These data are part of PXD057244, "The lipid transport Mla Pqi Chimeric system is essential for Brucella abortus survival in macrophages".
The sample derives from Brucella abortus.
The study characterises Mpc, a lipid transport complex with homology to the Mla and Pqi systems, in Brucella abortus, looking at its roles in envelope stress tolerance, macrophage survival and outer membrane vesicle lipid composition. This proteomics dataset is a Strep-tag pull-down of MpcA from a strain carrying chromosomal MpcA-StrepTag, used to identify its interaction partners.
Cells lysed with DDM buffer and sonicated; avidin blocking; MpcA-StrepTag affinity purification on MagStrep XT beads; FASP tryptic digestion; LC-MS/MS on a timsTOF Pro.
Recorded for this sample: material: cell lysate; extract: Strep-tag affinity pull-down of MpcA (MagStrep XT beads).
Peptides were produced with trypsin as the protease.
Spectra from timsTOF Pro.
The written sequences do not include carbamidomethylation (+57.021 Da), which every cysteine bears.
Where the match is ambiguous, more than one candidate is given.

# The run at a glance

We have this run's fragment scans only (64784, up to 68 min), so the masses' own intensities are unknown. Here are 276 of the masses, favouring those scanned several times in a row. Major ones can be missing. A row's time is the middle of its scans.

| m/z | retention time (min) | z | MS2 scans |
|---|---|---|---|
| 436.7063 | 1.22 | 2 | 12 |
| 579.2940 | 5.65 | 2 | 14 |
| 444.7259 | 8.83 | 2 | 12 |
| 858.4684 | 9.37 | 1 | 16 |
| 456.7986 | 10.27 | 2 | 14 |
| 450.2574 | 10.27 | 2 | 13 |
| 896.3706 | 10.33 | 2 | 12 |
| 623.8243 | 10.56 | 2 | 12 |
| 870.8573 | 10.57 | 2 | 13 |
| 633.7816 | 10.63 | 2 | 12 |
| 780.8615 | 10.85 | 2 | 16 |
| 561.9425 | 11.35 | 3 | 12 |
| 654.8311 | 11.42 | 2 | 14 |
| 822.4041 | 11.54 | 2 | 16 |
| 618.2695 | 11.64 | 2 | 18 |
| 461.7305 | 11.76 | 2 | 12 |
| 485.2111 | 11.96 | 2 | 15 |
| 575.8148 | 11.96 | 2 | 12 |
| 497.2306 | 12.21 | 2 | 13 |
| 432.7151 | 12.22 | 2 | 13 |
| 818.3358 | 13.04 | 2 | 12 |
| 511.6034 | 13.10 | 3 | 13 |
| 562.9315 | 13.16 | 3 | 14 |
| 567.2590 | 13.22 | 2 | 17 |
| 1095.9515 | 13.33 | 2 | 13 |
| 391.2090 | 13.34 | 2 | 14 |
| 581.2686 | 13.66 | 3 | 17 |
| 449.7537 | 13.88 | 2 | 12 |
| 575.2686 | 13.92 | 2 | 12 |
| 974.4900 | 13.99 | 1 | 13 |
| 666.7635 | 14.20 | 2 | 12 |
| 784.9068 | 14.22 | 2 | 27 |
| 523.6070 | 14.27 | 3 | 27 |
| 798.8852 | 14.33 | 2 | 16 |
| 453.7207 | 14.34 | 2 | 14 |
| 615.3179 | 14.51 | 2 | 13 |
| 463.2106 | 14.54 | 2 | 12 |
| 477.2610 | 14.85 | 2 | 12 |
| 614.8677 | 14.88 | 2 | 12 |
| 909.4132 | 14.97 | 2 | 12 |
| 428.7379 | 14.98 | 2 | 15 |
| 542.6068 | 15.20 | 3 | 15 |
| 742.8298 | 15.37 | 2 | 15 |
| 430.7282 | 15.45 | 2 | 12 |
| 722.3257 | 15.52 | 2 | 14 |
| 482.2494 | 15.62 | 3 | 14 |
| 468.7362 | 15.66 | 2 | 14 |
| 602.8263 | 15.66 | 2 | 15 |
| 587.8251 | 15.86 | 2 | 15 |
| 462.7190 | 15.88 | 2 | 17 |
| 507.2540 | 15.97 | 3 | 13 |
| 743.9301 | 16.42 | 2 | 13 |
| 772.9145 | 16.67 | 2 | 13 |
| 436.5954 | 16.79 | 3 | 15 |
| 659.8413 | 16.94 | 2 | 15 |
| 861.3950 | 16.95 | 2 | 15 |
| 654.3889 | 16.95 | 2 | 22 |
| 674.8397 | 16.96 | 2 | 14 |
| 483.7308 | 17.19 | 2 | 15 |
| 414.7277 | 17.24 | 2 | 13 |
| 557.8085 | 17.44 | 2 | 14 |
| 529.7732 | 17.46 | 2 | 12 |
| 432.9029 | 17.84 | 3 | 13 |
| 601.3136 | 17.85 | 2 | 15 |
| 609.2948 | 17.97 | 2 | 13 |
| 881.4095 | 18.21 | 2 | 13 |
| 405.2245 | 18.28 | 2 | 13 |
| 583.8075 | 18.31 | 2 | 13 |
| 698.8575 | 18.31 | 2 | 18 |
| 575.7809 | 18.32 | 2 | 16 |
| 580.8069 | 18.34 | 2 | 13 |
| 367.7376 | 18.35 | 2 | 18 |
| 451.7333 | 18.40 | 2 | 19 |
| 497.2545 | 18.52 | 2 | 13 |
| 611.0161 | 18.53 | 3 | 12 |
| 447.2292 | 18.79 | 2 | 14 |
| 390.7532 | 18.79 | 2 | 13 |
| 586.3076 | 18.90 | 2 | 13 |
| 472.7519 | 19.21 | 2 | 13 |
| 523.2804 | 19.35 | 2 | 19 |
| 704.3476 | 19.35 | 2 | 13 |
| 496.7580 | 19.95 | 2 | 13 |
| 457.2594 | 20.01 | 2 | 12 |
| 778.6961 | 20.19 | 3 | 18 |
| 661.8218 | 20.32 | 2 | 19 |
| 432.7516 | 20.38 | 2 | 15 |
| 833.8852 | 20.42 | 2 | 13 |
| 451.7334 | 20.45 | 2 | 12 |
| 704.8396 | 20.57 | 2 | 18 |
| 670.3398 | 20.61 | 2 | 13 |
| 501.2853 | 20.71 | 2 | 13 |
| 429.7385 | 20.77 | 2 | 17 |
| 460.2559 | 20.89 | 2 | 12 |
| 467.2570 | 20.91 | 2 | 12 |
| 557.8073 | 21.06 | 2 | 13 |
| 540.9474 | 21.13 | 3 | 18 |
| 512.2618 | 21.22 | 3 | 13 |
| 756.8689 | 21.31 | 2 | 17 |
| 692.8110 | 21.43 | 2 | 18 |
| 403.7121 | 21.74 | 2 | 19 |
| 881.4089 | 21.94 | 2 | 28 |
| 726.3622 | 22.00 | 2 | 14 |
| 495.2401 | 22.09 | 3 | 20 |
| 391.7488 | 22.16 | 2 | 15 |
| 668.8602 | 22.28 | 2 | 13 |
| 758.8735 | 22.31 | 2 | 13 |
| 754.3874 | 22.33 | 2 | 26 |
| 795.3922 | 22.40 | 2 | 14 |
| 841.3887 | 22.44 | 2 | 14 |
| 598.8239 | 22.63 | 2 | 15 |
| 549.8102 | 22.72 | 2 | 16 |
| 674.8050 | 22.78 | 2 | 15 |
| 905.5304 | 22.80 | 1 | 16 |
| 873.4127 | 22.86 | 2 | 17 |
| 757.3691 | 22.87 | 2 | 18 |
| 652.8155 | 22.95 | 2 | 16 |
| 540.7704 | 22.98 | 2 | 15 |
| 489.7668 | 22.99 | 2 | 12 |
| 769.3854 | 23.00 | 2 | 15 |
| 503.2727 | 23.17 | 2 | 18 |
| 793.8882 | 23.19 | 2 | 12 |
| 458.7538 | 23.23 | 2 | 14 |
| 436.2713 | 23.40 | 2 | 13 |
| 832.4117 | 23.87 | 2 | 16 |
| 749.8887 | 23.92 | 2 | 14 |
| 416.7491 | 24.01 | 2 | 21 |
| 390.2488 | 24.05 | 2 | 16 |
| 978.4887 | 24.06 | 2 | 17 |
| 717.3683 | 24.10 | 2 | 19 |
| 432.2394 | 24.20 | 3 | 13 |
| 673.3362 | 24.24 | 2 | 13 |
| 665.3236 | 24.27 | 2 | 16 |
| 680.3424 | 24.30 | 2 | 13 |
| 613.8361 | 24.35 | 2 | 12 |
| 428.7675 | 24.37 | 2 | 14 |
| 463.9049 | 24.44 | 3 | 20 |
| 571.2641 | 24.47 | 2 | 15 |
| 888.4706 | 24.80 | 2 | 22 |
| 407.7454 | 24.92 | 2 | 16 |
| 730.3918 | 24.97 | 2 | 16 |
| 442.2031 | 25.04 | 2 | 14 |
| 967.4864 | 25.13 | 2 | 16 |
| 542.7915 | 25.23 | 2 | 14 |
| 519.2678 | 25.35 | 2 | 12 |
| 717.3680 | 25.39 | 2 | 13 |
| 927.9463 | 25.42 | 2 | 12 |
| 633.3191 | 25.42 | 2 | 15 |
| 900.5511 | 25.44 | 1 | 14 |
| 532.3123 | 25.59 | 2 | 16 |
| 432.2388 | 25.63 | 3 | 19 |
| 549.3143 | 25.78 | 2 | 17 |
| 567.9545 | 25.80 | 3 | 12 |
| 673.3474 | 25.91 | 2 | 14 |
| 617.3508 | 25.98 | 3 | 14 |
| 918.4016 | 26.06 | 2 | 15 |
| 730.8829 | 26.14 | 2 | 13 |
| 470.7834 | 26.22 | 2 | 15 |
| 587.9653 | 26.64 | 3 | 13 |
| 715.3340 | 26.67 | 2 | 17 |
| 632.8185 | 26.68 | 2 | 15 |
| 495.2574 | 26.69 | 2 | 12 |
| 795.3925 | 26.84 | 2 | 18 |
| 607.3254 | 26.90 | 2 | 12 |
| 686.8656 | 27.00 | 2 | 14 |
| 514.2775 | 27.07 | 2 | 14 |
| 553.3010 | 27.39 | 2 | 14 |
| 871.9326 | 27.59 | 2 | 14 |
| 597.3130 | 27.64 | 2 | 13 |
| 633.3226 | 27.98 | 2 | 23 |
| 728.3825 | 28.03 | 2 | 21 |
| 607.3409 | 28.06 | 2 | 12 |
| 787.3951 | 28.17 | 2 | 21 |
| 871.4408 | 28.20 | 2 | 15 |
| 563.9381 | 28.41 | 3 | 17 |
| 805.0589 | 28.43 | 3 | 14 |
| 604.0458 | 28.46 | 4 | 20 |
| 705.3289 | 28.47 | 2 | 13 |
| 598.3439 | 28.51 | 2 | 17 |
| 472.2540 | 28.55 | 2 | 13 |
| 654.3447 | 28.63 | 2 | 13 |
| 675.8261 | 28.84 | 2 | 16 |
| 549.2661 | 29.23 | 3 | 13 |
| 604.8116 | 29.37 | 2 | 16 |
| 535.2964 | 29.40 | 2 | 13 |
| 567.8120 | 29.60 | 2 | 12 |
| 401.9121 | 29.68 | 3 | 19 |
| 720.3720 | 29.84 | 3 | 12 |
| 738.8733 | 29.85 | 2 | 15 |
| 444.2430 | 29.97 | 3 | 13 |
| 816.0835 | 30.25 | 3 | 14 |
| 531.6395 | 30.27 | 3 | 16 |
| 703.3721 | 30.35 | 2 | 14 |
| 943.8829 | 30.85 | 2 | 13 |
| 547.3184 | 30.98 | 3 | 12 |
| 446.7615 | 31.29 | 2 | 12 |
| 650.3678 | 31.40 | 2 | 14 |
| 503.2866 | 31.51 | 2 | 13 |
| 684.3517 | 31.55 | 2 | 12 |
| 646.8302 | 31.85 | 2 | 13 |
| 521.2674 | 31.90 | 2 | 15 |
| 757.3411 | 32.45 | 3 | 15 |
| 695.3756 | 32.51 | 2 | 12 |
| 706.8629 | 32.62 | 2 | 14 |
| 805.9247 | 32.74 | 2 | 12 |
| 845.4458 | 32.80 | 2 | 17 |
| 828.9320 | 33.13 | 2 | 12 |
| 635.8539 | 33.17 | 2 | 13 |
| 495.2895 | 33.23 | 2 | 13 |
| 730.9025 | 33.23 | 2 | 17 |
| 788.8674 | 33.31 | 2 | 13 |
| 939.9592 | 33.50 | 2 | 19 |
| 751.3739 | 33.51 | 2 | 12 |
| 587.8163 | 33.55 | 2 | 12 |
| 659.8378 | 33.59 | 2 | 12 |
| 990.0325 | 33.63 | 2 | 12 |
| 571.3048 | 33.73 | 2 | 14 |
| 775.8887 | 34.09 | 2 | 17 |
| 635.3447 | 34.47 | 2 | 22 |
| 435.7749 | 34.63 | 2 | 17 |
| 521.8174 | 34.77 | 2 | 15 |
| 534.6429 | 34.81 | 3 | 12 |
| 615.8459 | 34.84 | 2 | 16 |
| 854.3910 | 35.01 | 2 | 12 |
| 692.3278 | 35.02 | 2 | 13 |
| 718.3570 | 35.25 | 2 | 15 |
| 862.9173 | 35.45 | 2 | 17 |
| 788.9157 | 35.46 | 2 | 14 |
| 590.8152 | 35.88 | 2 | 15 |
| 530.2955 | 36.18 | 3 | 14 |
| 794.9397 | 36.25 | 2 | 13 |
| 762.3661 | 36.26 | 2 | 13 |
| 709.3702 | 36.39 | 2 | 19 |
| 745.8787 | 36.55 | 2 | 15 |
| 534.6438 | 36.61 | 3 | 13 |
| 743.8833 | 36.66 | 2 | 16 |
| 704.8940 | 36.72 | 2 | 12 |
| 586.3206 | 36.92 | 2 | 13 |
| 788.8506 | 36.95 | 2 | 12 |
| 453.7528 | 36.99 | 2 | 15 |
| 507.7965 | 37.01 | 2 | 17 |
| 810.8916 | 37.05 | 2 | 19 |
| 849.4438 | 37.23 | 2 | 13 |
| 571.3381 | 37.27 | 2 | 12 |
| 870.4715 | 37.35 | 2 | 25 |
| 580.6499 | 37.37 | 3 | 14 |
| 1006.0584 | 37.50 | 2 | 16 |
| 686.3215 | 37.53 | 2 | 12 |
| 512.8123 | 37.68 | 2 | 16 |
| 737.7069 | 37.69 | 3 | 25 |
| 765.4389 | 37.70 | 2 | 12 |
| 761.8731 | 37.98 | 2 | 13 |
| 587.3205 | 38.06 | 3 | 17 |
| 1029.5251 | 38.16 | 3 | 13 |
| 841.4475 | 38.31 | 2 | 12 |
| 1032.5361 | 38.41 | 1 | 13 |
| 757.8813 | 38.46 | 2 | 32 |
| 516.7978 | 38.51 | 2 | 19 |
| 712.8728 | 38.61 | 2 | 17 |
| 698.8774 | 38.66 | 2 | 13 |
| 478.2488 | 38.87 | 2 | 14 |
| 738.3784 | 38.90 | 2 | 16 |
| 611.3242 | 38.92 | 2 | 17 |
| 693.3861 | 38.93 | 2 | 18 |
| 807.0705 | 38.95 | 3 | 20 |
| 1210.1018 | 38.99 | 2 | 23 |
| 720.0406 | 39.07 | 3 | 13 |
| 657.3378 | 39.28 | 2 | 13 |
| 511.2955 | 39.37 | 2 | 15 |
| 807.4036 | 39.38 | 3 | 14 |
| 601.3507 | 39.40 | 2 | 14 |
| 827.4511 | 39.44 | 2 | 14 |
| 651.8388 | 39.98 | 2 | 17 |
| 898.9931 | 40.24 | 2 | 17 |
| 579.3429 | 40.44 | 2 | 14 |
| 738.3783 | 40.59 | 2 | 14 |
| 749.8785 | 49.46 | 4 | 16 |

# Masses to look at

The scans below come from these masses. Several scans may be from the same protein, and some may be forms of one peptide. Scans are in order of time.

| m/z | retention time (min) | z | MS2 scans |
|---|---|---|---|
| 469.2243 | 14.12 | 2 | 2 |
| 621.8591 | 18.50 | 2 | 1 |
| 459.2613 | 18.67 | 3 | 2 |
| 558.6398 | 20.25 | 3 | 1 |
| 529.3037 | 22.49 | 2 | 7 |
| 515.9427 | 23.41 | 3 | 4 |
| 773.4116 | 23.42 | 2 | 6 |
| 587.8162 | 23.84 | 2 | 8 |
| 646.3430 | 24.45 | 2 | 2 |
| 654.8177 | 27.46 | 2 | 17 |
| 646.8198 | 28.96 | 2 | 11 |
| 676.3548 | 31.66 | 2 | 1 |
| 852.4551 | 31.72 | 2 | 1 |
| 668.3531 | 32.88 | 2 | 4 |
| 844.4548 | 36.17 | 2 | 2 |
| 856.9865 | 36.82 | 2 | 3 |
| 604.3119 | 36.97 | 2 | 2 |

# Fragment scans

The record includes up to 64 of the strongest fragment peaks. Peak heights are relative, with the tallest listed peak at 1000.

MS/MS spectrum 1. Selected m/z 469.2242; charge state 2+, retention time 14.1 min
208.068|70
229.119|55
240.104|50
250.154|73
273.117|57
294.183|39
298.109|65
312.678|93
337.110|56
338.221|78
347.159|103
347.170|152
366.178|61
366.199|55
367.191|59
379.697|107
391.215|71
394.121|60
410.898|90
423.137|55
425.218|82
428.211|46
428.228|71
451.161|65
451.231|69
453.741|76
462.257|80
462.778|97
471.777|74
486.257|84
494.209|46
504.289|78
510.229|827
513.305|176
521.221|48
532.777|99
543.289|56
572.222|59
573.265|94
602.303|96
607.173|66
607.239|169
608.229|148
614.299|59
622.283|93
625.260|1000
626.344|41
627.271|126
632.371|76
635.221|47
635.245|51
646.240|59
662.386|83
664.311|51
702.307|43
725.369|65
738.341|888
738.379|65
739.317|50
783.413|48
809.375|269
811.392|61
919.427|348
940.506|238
Identified fragments: 347.170 (y3), 510.229 (y4), 625.260 (y5), 738.341 (y6), 809.375 (y7), 428.211 (b4), 273.117 (y2-NH3), 607.239 (y5-H2O), 608.229 (y5-NH3), 573.265 (b5-H2O), 229.119 (internal-LD)
Suggested sequence: QALDYGDR [99%]
From: ABC transporter, ATP-binding protein (BruAb1_2031, Q57AK2)

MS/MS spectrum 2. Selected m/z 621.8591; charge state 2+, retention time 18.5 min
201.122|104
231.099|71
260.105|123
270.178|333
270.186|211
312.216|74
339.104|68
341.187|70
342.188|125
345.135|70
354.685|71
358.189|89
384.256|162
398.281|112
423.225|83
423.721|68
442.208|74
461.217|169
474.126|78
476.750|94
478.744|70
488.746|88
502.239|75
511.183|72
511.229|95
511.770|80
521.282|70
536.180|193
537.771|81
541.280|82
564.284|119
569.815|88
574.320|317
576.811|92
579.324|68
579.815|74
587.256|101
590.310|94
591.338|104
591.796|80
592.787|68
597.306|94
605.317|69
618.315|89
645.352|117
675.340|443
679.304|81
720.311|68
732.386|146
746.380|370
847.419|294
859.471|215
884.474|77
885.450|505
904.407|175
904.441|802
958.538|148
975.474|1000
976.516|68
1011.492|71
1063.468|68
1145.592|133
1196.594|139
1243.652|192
Identified fragments: 618.315 (y5), 675.340 (y6), 746.380 (y7), 859.471 (y8), 958.538 (y9), 384.256 (b4)
Suggested sequence: GKVVIAGQDVTR [90%]
From: ABC transporter, ATP-binding protein (BruAb1_2031, Q57AK2)
Further peaks fit a co-eluting peptide: VAVAGDSAGEGLAK/2 at m/z 622.83, with 574.320 (y6), 645.352 (y7), 732.386 (y8), 847.419 (y9), 904.441 (y10), 975.474 (y11)

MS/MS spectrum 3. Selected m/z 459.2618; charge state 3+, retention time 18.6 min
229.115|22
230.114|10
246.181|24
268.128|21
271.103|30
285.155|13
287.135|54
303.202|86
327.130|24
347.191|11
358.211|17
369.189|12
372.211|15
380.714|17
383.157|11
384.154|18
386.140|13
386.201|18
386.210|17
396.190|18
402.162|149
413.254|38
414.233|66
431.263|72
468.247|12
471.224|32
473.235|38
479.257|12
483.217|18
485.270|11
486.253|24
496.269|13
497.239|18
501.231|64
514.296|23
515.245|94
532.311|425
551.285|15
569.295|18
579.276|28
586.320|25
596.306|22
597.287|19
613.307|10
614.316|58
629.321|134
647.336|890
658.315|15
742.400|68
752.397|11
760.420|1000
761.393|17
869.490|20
Identified fragments: no ion series assigned
Suggested sequence: no confident match
Several fragments fit a peptide of similar m/z: GVLDTQGVK/2 at m/z 458.76, with 246.181 (y2), 303.202 (y3), 431.263 (y4), 486.253 (b5), 532.311 (y5), 614.316 (b6), 647.336 (y6), 760.420 (y7)

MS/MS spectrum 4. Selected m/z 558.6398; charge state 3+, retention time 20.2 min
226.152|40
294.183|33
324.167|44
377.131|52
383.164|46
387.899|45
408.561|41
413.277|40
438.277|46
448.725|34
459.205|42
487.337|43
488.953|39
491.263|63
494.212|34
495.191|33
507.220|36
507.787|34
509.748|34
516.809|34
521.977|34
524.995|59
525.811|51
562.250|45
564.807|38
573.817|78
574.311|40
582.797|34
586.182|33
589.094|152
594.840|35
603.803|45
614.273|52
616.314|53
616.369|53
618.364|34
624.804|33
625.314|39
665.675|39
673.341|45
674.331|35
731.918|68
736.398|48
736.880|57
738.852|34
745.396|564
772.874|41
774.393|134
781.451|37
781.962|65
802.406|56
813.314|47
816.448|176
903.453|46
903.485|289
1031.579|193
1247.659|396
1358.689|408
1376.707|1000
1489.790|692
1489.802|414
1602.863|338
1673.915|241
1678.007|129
Identified fragments: 487.337 (y4), 616.369 (y5), 816.448 (y7), 903.485 (y8), 1031.579 (y9), 573.817 (y10^2), 1247.659 (y11), 1376.707 (y12), 1489.790 (y13), 745.396 (y13^2), 1602.863 (y14), 507.787 (y9-NH3^2), 564.807 (y10-H2O^2), 1358.689 (y12-H2O), 736.398 (y13-H2O^2), 736.880 (y13-NH3^2), 625.314 (b6-H2O), 1673.915 (p), 459.205 (internal-IETD)
Suggested sequence: ALIETDKSAEEIARK [99%]
From: ATP-dependent protease subunit HslV (hslV, Q57AH8)

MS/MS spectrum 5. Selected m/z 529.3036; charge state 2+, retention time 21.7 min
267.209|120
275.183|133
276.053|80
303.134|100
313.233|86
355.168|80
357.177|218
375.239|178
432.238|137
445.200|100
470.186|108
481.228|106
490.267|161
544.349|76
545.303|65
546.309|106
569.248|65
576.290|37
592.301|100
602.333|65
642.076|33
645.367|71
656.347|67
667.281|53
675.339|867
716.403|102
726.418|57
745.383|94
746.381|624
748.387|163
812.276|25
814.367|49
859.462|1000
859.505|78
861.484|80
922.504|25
Compared with scan 2, the neutral mass is about 185.11 Da lighter. Recurring here: scan 2's y6, y7 and y8.
Identified fragments: 375.239 (y3), 490.267 (y4), 675.339 (y6), 746.381 (y7), 859.462 (y8)
Suggested sequence: VVIAGQDVTR [99%]
From: ABC transporter, ATP-binding protein (BruAb1_2031, Q57AK2)

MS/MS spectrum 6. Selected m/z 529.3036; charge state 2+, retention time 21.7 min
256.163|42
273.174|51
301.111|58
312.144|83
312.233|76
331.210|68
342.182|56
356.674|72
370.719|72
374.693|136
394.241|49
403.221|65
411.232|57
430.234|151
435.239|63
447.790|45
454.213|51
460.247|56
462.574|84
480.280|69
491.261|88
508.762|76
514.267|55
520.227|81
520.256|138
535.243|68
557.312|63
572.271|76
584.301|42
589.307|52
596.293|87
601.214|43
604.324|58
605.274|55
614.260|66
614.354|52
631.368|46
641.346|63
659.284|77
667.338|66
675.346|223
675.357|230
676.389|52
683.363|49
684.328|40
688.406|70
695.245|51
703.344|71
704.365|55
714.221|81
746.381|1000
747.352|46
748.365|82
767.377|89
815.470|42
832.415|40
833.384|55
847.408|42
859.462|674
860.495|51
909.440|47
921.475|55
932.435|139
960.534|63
The same precursor as scan 5 and at about the same time. The peaks in common include that scan's y6, y7 and y8.
Identified fragments: 675.346 (y6), 746.381 (y7), 859.462 (y8), 430.234 (y8^2), 312.233 (b3), 683.363 (b7)
Suggested sequence: VVIAGQDVTR [90%]
From: ABC transporter, ATP-binding protein (BruAb1_2031, Q57AK2)

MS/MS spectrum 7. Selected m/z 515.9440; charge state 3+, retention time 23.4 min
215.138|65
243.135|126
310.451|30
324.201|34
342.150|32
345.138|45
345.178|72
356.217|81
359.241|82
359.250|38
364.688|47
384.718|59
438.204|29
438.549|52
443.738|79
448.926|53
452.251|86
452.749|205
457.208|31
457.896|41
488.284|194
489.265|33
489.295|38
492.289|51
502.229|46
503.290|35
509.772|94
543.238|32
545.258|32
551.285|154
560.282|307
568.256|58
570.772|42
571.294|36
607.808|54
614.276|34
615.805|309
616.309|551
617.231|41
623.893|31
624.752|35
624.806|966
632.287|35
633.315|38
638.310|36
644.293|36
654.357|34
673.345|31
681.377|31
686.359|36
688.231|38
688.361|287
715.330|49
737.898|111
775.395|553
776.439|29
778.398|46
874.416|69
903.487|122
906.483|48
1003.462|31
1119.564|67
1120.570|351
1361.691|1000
Relative to scan 4, this peptide measures about 128.09 Da lighter. Shifted by that mass: that scan's y4 to 359.241 (y3 here), y5 to 488.284 (y4 here), y7 to 688.361 (y6 here), y8 to 775.395 (y7 here), y9 to 903.487 (y8 here).
Identified fragments: 359.241 (y3), 488.284 (y4), 688.361 (y6), 775.395 (y7), 903.487 (y8), 452.251 (y8^2), 509.772 (y9^2), 1119.564 (y10), 560.282 (y10^2), 624.806 (y11^2), 1361.691 (y12), 737.898 (y13^2), 686.359 (b13^2), 443.738 (y8-NH3^2), 551.285 (y10-H2O^2), 615.805 (y11-H2O^2), 215.138 (internal-IE-CO), 243.135 (internal-IE), 345.178 (internal-TDK), 356.217 (internal-LIE)
Suggested sequence: ALIETDKSAEEIAR [99%]
From: ATP-dependent protease subunit HslV (hslV, Q57AH8)

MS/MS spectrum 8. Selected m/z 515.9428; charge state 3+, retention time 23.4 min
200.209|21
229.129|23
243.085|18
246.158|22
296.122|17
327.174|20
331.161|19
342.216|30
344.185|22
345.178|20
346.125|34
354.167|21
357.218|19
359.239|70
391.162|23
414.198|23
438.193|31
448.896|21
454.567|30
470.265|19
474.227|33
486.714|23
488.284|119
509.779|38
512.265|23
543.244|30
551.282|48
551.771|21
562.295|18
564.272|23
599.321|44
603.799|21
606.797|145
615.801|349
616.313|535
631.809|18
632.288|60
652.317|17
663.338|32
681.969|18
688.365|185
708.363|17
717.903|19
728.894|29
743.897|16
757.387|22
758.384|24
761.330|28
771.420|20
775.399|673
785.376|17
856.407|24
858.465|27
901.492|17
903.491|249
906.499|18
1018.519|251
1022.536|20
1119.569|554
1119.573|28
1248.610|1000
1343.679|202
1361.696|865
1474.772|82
Same precursor as scan 7 and at about the same time. Recurring here: that scan's y3, y4, y6, y7, y8, y10 and y12.
Identified fragments: 246.158 (y2), 359.239 (y3), 488.284 (y4), 688.365 (y6), 775.399 (y7), 903.491 (y8), 1018.519 (y9), 1119.569 (y10), 1248.610 (y11), 1361.696 (y12), 454.567 (y12^3), 1474.772 (y13), 771.420 (b7), 858.465 (b8), 229.129 (y2-NH3), 342.216 (y3-NH3), 599.321 (y5-H2O), 757.387 (y7-H2O), 551.282 (y10-H2O^2), 551.771 (y10-NH3^2), 615.801 (y11-H2O^2), 1343.679 (y12-H2O), 728.894 (y13-H2O^2), 331.161 (internal-DKS), 344.185 (internal-IET), 345.178 (internal-TDK), 346.125 (internal-ETD)
Suggested sequence: ALIETDKSAEEIAR [99%]
From: ATP-dependent protease subunit HslV (hslV, Q57AH8)

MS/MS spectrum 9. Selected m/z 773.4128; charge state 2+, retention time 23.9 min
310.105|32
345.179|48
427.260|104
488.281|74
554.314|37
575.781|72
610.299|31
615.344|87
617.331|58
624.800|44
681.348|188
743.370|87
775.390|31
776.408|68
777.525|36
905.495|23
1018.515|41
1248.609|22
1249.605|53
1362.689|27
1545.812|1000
Same neutral mass as scan 7, at another charge and at about the same time. Shared peaks include that scan's y4, y7 and y11^2.
Identified fragments: 488.281 (y4), 617.331 (y5), 775.390 (y7), 1018.515 (y9), 1248.609 (y11), 624.800 (y11^2), 681.348 (y12^2), 427.260 (b4), 1545.812 (p), 345.179 (internal-TDK)
Suggested sequence: ALIETDKSAEEIAR [99%]
From: ATP-dependent protease subunit HslV (hslV, Q57AH8)

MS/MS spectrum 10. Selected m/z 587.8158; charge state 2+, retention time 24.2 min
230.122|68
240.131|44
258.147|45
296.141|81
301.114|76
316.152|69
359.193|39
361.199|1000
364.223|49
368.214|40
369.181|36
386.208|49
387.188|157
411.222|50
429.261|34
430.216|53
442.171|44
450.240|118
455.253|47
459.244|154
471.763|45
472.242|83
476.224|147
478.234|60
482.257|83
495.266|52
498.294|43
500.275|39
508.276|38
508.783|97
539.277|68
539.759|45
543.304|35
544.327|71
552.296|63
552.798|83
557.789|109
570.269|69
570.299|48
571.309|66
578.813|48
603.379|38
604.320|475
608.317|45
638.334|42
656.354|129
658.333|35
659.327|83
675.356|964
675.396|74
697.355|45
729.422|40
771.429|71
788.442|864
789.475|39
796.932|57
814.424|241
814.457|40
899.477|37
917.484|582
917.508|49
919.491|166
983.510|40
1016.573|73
Identified fragments: 361.199 (y2), 476.224 (y3), 604.320 (y4), 675.356 (y5), 788.442 (y6), 917.484 (y7), 459.244 (y7^2), 508.783 (y8^2), 552.296 (y9^2), 258.147 (b3), 387.188 (b4), 500.275 (b5), 571.309 (b6), 814.424 (b8), 658.333 (y5-NH3), 386.208 (y6-NH3^2), 899.477 (y7-H2O), 450.240 (y7-H2O^2), 240.131 (b3-H2O), 369.181 (b4-H2O), 482.257 (b5-H2O), 359.193 (a4), 578.813 (p-H2O^2), 316.152 (internal-SVE), 552.798 (y9^2 13C)
Suggested sequence: ASVELAKDWR [99%]
From: ATP-dependent protease subunit HslV (hslV, Q57AH8)

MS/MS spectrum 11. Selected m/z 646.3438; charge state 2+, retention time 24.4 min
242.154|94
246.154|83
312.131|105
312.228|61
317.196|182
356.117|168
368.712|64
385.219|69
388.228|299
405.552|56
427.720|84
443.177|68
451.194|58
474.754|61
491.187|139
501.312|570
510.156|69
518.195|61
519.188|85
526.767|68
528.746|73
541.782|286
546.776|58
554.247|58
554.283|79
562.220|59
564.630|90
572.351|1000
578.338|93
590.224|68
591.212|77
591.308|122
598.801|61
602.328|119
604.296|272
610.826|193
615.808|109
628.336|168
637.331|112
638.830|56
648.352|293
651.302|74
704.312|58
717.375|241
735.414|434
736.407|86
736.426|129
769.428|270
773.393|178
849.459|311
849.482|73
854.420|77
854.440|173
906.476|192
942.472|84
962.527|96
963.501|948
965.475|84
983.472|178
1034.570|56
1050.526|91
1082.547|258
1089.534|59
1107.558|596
Identified fragments: 246.154 (y2), 317.196 (y3), 388.228 (y4), 501.312 (y5), 572.351 (y6), 735.414 (y7), 849.459 (y8), 906.476 (y9), 963.501 (y10), 1050.526 (y11), 1107.558 (y12), 554.283 (y12^2), 610.826 (y13^2), 242.154 (b3), 1089.534 (y12-H2O), 637.331 (p-H2O^2)
Suggested sequence: AIGSGGNYALAAAR [99%]
From: ATP-dependent protease subunit HslV (hslV, Q57AH8)

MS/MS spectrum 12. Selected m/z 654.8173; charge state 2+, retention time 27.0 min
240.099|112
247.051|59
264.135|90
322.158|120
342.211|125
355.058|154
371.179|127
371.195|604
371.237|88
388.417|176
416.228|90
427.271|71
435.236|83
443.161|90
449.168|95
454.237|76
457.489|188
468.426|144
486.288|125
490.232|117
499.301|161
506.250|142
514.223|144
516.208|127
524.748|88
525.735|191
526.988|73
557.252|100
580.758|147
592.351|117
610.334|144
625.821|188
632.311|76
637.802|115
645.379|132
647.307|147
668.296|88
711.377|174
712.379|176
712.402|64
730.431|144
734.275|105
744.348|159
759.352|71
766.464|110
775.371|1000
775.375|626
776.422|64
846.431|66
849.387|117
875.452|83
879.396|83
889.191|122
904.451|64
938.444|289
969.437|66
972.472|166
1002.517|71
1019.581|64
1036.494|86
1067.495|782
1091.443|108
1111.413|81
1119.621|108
Identified fragments: 322.158 (y2), 435.236 (y3), 775.375 (y6), 938.444 (y7), 371.195 (b3), 499.301 (y4-CH4SO), 711.377 (y6-CH4SO), 524.748 (y8-H2O^2)
Suggested sequence: LEQYPDQLM[+15.9949]R [90%]
From: ATP-dependent protease subunit HslV (hslV, Q57AH8)

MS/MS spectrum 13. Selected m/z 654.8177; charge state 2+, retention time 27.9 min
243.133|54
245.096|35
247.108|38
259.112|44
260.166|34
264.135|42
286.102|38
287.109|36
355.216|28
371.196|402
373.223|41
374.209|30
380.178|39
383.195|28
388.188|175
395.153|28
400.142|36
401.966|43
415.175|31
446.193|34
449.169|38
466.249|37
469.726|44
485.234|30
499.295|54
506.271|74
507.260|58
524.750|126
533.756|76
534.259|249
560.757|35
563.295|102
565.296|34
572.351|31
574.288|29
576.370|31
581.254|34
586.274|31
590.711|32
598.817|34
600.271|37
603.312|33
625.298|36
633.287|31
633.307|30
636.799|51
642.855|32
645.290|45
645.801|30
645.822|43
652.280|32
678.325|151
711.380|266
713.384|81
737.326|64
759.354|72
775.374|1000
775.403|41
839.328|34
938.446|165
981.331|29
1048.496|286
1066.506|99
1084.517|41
Same precursor as scan 12. The peaks in common include that scan's b3, y6 and y7.
Identified fragments: 563.295 (y4), 678.325 (y5), 775.374 (y6), 388.188 (y6^2), 938.446 (y7), 469.726 (y7^2), 1066.506 (y8), 533.756 (y8^2), 243.133 (b2), 371.196 (b3), 534.259 (b4), 711.380 (y6-CH4SO), 1048.496 (y8-H2O), 524.750 (y8-H2O^2), 645.801 (p-H2O^2)
Suggested sequence: LEQYPDQLM[+15.9949]R [99%]
From: ATP-dependent protease subunit HslV (hslV, Q57AH8)

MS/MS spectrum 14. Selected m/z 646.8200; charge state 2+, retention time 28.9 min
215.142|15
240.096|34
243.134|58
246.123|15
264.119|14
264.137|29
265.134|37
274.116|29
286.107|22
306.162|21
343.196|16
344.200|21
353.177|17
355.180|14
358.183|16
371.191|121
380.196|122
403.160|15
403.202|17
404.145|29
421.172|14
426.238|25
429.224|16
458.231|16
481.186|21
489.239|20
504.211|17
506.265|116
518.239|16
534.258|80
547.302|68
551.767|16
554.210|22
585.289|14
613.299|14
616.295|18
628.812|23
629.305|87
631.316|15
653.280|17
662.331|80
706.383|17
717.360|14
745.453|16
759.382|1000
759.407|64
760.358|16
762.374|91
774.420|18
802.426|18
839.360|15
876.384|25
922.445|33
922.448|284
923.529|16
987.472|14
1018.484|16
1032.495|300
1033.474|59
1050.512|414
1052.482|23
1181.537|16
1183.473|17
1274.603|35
Relative to scan 12, the neutral mass is about 15.99 Da lighter. Recurring here: that scan's b3. Moved by the same mass: that scan's y2 to 306.162, y6 to 759.382, y7 to 922.445.
Identified fragments: 306.162 (y2), 547.302 (y4), 662.331 (y5), 759.382 (y6), 380.196 (y6^2), 922.445 (y7), 1050.512 (y8), 243.134 (b2), 371.191 (b3), 534.258 (b4), 631.316 (b5), 987.472 (b8), 1032.495 (y8-H2O), 1033.474 (y8-NH3), 353.177 (b3-H2O), 613.299 (b5-H2O), 215.142 (a2), 343.196 (a3), 506.265 (a4), 403.160 (internal-EQY-H2O), 421.172 (internal-EQY), 504.211 (internal-QYPD)
Suggested sequence: LEQYPDQLMR [99%]
From: ATP-dependent protease subunit HslV (hslV, Q57AH8)

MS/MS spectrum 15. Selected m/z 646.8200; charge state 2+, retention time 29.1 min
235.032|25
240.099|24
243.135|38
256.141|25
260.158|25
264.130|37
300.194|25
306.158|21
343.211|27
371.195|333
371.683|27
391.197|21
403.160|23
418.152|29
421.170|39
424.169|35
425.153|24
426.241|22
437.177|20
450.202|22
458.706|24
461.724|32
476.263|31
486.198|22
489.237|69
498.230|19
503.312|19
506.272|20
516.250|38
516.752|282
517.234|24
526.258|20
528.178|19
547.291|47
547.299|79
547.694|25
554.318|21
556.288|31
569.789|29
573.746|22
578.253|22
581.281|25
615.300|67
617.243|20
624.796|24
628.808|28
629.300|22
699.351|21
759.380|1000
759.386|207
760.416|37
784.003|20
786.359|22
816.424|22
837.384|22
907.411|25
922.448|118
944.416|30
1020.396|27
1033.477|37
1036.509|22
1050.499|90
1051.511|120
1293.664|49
Same precursor as scan 14 and at about the same time. Shared peaks include scan 14's b2, b3, y2, y4, y6, y7 and y8.
Identified fragments: 306.158 (y2), 547.299 (y4), 759.380 (y6), 922.448 (y7), 461.724 (y7^2), 1050.499 (y8), 243.135 (b2), 371.195 (b3), 371.683 (y6-NH3^2), 1033.477 (y8-NH3), 516.752 (y8-H2O^2), 516.250 (b4-H2O), 517.234 (b4-NH3), 403.160 (internal-EQY-H2O), 421.170 (internal-EQY)
Suggested sequence: LEQYPDQLMR [99%]
From: ATP-dependent protease subunit HslV (hslV, Q57AH8)

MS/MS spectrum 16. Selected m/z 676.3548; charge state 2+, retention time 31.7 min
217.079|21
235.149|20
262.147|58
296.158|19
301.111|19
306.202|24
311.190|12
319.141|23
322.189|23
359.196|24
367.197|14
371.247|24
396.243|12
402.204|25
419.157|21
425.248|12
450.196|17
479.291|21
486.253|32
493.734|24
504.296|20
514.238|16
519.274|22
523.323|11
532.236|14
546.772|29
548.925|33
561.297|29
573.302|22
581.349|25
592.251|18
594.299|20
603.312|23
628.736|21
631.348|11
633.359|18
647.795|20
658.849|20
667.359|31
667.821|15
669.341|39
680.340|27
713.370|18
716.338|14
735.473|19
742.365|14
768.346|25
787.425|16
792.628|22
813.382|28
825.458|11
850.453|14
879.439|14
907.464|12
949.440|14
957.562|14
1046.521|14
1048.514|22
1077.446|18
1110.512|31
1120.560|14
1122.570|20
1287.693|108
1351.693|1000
Identified fragments: 519.274 (y5), 1110.512 (y10), 573.302 (b5), 402.204 (y4-H2O), 1046.521 (y10-CH4SO), 425.248 (b4-NH3), 594.299 (b11-H2O^2), 667.359 (p-H2O^2), 1351.693 (p)
Suggested sequence: KLEAMM[+15.9949]LVADSK [80%] / KLEAM[+15.9949]MLVADSK [10%]
From: ATP-dependent protease subunit HslV (hslV, Q57AH8)

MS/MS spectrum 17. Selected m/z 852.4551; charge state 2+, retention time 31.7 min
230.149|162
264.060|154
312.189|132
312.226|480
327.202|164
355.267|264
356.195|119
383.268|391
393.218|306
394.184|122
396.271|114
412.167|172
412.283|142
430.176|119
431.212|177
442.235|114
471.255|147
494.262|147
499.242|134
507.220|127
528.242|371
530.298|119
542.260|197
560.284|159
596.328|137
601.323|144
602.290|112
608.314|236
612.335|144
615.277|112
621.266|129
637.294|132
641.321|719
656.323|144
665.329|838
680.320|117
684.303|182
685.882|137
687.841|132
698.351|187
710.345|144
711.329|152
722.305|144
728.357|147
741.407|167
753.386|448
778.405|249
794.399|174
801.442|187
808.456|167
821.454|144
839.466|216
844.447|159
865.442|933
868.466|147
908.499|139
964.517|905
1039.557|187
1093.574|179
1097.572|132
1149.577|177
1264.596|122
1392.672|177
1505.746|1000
Identified fragments: 393.218 (y3), 494.262 (y4), 608.314 (y5), 665.329 (y6), 778.405 (y7), 865.442 (y8), 964.517 (y9), 1149.577 (y11), 1264.596 (y12), 1392.672 (y14), 1505.746 (y15), 753.386 (y15^2), 312.226 (b3), 383.268 (b4), 612.335 (b7), 839.466 (b9), 230.149 (y2-CH4SO), 801.442 (y8-CH4SO), 687.841 (y14-H2O^2), 794.399 (y16-NH3^2), 821.454 (b9-H2O), 908.499 (b10-H2O), 355.267 (a4)
Suggested sequence: VVIAGDGQVSLGNTVM[+15.9949]K [99%]
From: ATP-dependent protease subunit HslV (hslV, Q57AH8)

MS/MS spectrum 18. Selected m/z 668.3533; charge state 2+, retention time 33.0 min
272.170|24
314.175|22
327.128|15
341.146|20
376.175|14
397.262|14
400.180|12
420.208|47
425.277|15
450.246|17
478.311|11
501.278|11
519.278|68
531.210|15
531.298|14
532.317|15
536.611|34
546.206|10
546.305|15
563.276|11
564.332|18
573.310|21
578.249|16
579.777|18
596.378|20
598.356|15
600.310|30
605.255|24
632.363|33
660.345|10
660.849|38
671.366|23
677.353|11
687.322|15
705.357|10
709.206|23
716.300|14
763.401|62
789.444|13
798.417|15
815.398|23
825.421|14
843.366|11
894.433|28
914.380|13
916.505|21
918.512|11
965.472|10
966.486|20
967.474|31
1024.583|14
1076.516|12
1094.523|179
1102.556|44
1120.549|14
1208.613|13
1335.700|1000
Identified fragments: 420.208 (y4), 519.278 (y5), 632.363 (y6), 763.401 (y7), 894.433 (y8), 965.472 (y9), 1094.523 (y10), 573.310 (b5), 916.505 (b8), 1102.556 (b10), 1076.516 (y10-H2O), 687.322 (b6-NH3), 450.246 (b8-NH3^2), 1335.700 (p), 376.175 (internal-MML)
Suggested sequence: KLEAMMLVADSK [99%]
From: ATP-dependent protease subunit HslV (hslV, Q57AH8)

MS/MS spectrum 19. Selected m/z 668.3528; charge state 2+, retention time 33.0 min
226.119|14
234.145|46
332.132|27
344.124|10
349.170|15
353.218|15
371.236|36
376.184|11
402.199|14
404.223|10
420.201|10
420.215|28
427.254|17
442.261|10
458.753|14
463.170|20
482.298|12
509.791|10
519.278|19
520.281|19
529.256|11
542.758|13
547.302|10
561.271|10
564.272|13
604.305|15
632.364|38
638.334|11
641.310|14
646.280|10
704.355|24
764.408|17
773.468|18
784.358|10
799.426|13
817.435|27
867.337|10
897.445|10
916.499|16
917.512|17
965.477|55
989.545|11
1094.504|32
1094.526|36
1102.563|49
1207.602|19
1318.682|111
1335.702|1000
Same precursor as scan 18 and at about the same time. The peaks in common include scan 18's b8, b10, y4, y5, y6, y9 and y10.
Identified fragments: 234.145 (y2), 349.170 (y3), 420.215 (y4), 519.278 (y5), 632.364 (y6), 965.477 (y9), 1094.526 (y10), 1207.602 (y11), 604.305 (y11^2), 371.236 (b3), 442.261 (b4), 704.355 (b6), 817.435 (b7), 916.499 (b8), 458.753 (b8^2), 1102.563 (b10), 402.199 (y4-H2O), 353.218 (b3-H2O), 799.426 (b7-H2O), 1335.702 (p), 463.170 (internal-EAMM)
Suggested sequence: KLEAMMLVADSK [99%]
From: ATP-dependent protease subunit HslV (hslV, Q57AH8)

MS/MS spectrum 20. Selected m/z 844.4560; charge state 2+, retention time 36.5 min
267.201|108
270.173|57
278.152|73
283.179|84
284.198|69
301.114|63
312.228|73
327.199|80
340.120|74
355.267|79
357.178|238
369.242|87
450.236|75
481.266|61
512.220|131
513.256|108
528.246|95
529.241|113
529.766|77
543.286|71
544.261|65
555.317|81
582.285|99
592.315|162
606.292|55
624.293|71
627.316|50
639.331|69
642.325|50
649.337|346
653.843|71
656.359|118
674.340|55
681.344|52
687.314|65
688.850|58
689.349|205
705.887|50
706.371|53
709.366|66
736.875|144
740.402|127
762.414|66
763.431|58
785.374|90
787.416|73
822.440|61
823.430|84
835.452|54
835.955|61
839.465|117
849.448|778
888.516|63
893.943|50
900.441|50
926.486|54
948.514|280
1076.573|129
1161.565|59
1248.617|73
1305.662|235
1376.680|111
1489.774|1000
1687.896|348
Against scan 17, the neutral mass is about 16.00 Da lighter. Shared peaks include that scan's b3 and b9. Shifted by that mass: that scan's y5 to 592.315, y6 to 649.337, y7 to 762.414, y8 to 849.448, y9 to 948.514.
Identified fragments: 278.152 (y2), 592.315 (y5), 649.337 (y6), 762.414 (y7), 849.448 (y8), 948.514 (y9), 1076.573 (y10), 1248.617 (y12), 1305.662 (y13), 1376.680 (y14), 688.850 (y14^2), 1489.774 (y15), 312.228 (b3), 555.317 (b6), 740.402 (b8), 839.465 (b9), 926.486 (b10), 736.875 (y15-NH3^2), 822.440 (b9-NH3), 835.452 (p-H2O^2), 835.955 (p-NH3^2), 1687.896 (p), 284.198 (internal-VIA), 301.114 (internal-DGQ), 357.178 (internal-IAGD)
Suggested sequence: VVIAGDGQVSLGNTVMK [99%]
From: ATP-dependent protease subunit HslV (hslV, Q57AH8)

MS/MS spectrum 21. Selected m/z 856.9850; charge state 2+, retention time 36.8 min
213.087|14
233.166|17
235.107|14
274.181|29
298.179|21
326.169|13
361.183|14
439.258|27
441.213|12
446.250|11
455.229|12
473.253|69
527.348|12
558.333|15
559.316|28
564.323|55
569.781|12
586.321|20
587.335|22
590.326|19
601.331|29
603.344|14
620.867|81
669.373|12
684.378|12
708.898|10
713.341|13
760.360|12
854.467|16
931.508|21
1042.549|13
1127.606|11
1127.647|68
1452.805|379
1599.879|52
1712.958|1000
Identified fragments: no ion series assigned
Suggested sequence: unidentified

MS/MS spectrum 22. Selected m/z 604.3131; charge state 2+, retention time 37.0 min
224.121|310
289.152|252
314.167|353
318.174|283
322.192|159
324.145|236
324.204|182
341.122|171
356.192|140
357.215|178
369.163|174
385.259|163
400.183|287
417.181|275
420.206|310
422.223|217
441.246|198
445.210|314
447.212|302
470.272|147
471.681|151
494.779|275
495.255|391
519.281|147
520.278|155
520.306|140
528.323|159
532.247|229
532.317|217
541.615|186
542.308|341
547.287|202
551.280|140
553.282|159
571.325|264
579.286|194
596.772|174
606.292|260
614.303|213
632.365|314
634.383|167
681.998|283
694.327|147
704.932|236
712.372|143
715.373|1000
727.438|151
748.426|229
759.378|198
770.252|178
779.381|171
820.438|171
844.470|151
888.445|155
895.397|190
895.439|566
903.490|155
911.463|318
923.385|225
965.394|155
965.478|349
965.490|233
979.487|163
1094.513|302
Compared with scan 19, the neutral mass is about 128.08 Da lighter. Shared peaks include that scan's y4, y5, y6, y9 and y10.
Identified fragments: 420.206 (y4), 519.281 (y5), 632.365 (y6), 965.478 (y9), 1094.513 (y10), 314.167 (b3), 445.210 (b4)
Suggested sequence: LEAMMLVADSK [90%]
From: ATP-dependent protease subunit HslV (hslV, Q57AH8)

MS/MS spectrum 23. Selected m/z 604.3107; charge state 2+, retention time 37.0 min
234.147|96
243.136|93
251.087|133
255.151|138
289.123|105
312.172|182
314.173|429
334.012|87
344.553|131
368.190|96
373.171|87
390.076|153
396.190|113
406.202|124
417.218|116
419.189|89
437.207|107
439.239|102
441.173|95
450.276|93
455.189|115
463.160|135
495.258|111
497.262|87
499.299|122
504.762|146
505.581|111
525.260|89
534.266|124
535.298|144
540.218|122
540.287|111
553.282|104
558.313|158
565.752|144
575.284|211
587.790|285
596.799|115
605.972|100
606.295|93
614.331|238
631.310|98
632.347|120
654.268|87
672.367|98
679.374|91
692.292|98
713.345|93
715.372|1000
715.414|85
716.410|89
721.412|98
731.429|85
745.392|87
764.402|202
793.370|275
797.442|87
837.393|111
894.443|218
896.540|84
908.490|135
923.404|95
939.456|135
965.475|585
Relative to scan 19, the neutral mass is about 128.08 Da lighter. The peaks in common include scan 19's y2 and y9. Shifted by that mass: scan 19's b4 to 314.173 (b3 here).
Identified fragments: 234.147 (y2), 894.443 (y8), 965.475 (y9), 243.136 (b2), 314.173 (b3), 745.392 (y7-H2O)
Suggested sequence: LEAMMLVADSK [90%]
From: ATP-dependent protease subunit HslV (hslV, Q57AH8)

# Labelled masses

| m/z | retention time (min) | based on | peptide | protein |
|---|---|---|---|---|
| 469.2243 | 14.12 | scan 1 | QALDYGDR | ABC transporter, ATP-binding protein (Q57AK2) |
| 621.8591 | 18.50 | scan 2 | GKVVIAGQDVTR | ABC transporter, ATP-binding protein (Q57AK2) |
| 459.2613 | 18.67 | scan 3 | not assigned | - |
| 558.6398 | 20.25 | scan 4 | ALIETDKSAEEIARK | hslV |
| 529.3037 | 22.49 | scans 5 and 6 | VVIAGQDVTR | ABC transporter, ATP-binding protein (Q57AK2) |
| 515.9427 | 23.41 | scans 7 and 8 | ALIETDKSAEEIAR | hslV |
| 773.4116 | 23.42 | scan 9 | ALIETDKSAEEIAR | hslV |
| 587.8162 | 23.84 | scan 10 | ASVELAKDWR | hslV |
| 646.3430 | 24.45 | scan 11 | AIGSGGNYALAAAR | hslV |
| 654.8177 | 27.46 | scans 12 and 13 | LEQYPDQLM[+15.9949]R | hslV |
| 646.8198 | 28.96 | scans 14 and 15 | LEQYPDQLMR | hslV |
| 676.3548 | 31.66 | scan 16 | KLEAMM[+15.9949]LVADSK (site uncertain) | hslV |
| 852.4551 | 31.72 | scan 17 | VVIAGDGQVSLGNTVM[+15.9949]K | hslV |
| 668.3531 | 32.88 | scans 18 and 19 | KLEAMMLVADSK | hslV |
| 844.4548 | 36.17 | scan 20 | VVIAGDGQVSLGNTVMK | hslV |
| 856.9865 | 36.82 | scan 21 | not assigned | - |
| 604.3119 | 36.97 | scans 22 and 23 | LEAMMLVADSK | hslV |

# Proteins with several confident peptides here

- Scans 1, 2, 5 and 6: 3 peptides of ABC transporter, ATP-binding protein (BruAb1_2031, Q57AK2). These scans cover residues 61-72 and 211-218 of its 264 residues.
- Scans 4, 7, 8, 9, 10, 11, 12, 13, 14, 15, 16, 17, 18, 19, 20, 22 and 23: 8 peptides of ATP-dependent protease subunit HslV (hslV, Q57AH8). These scans cover residues 23-39, 75-94, 101-112 and 132-160 of its 184 residues.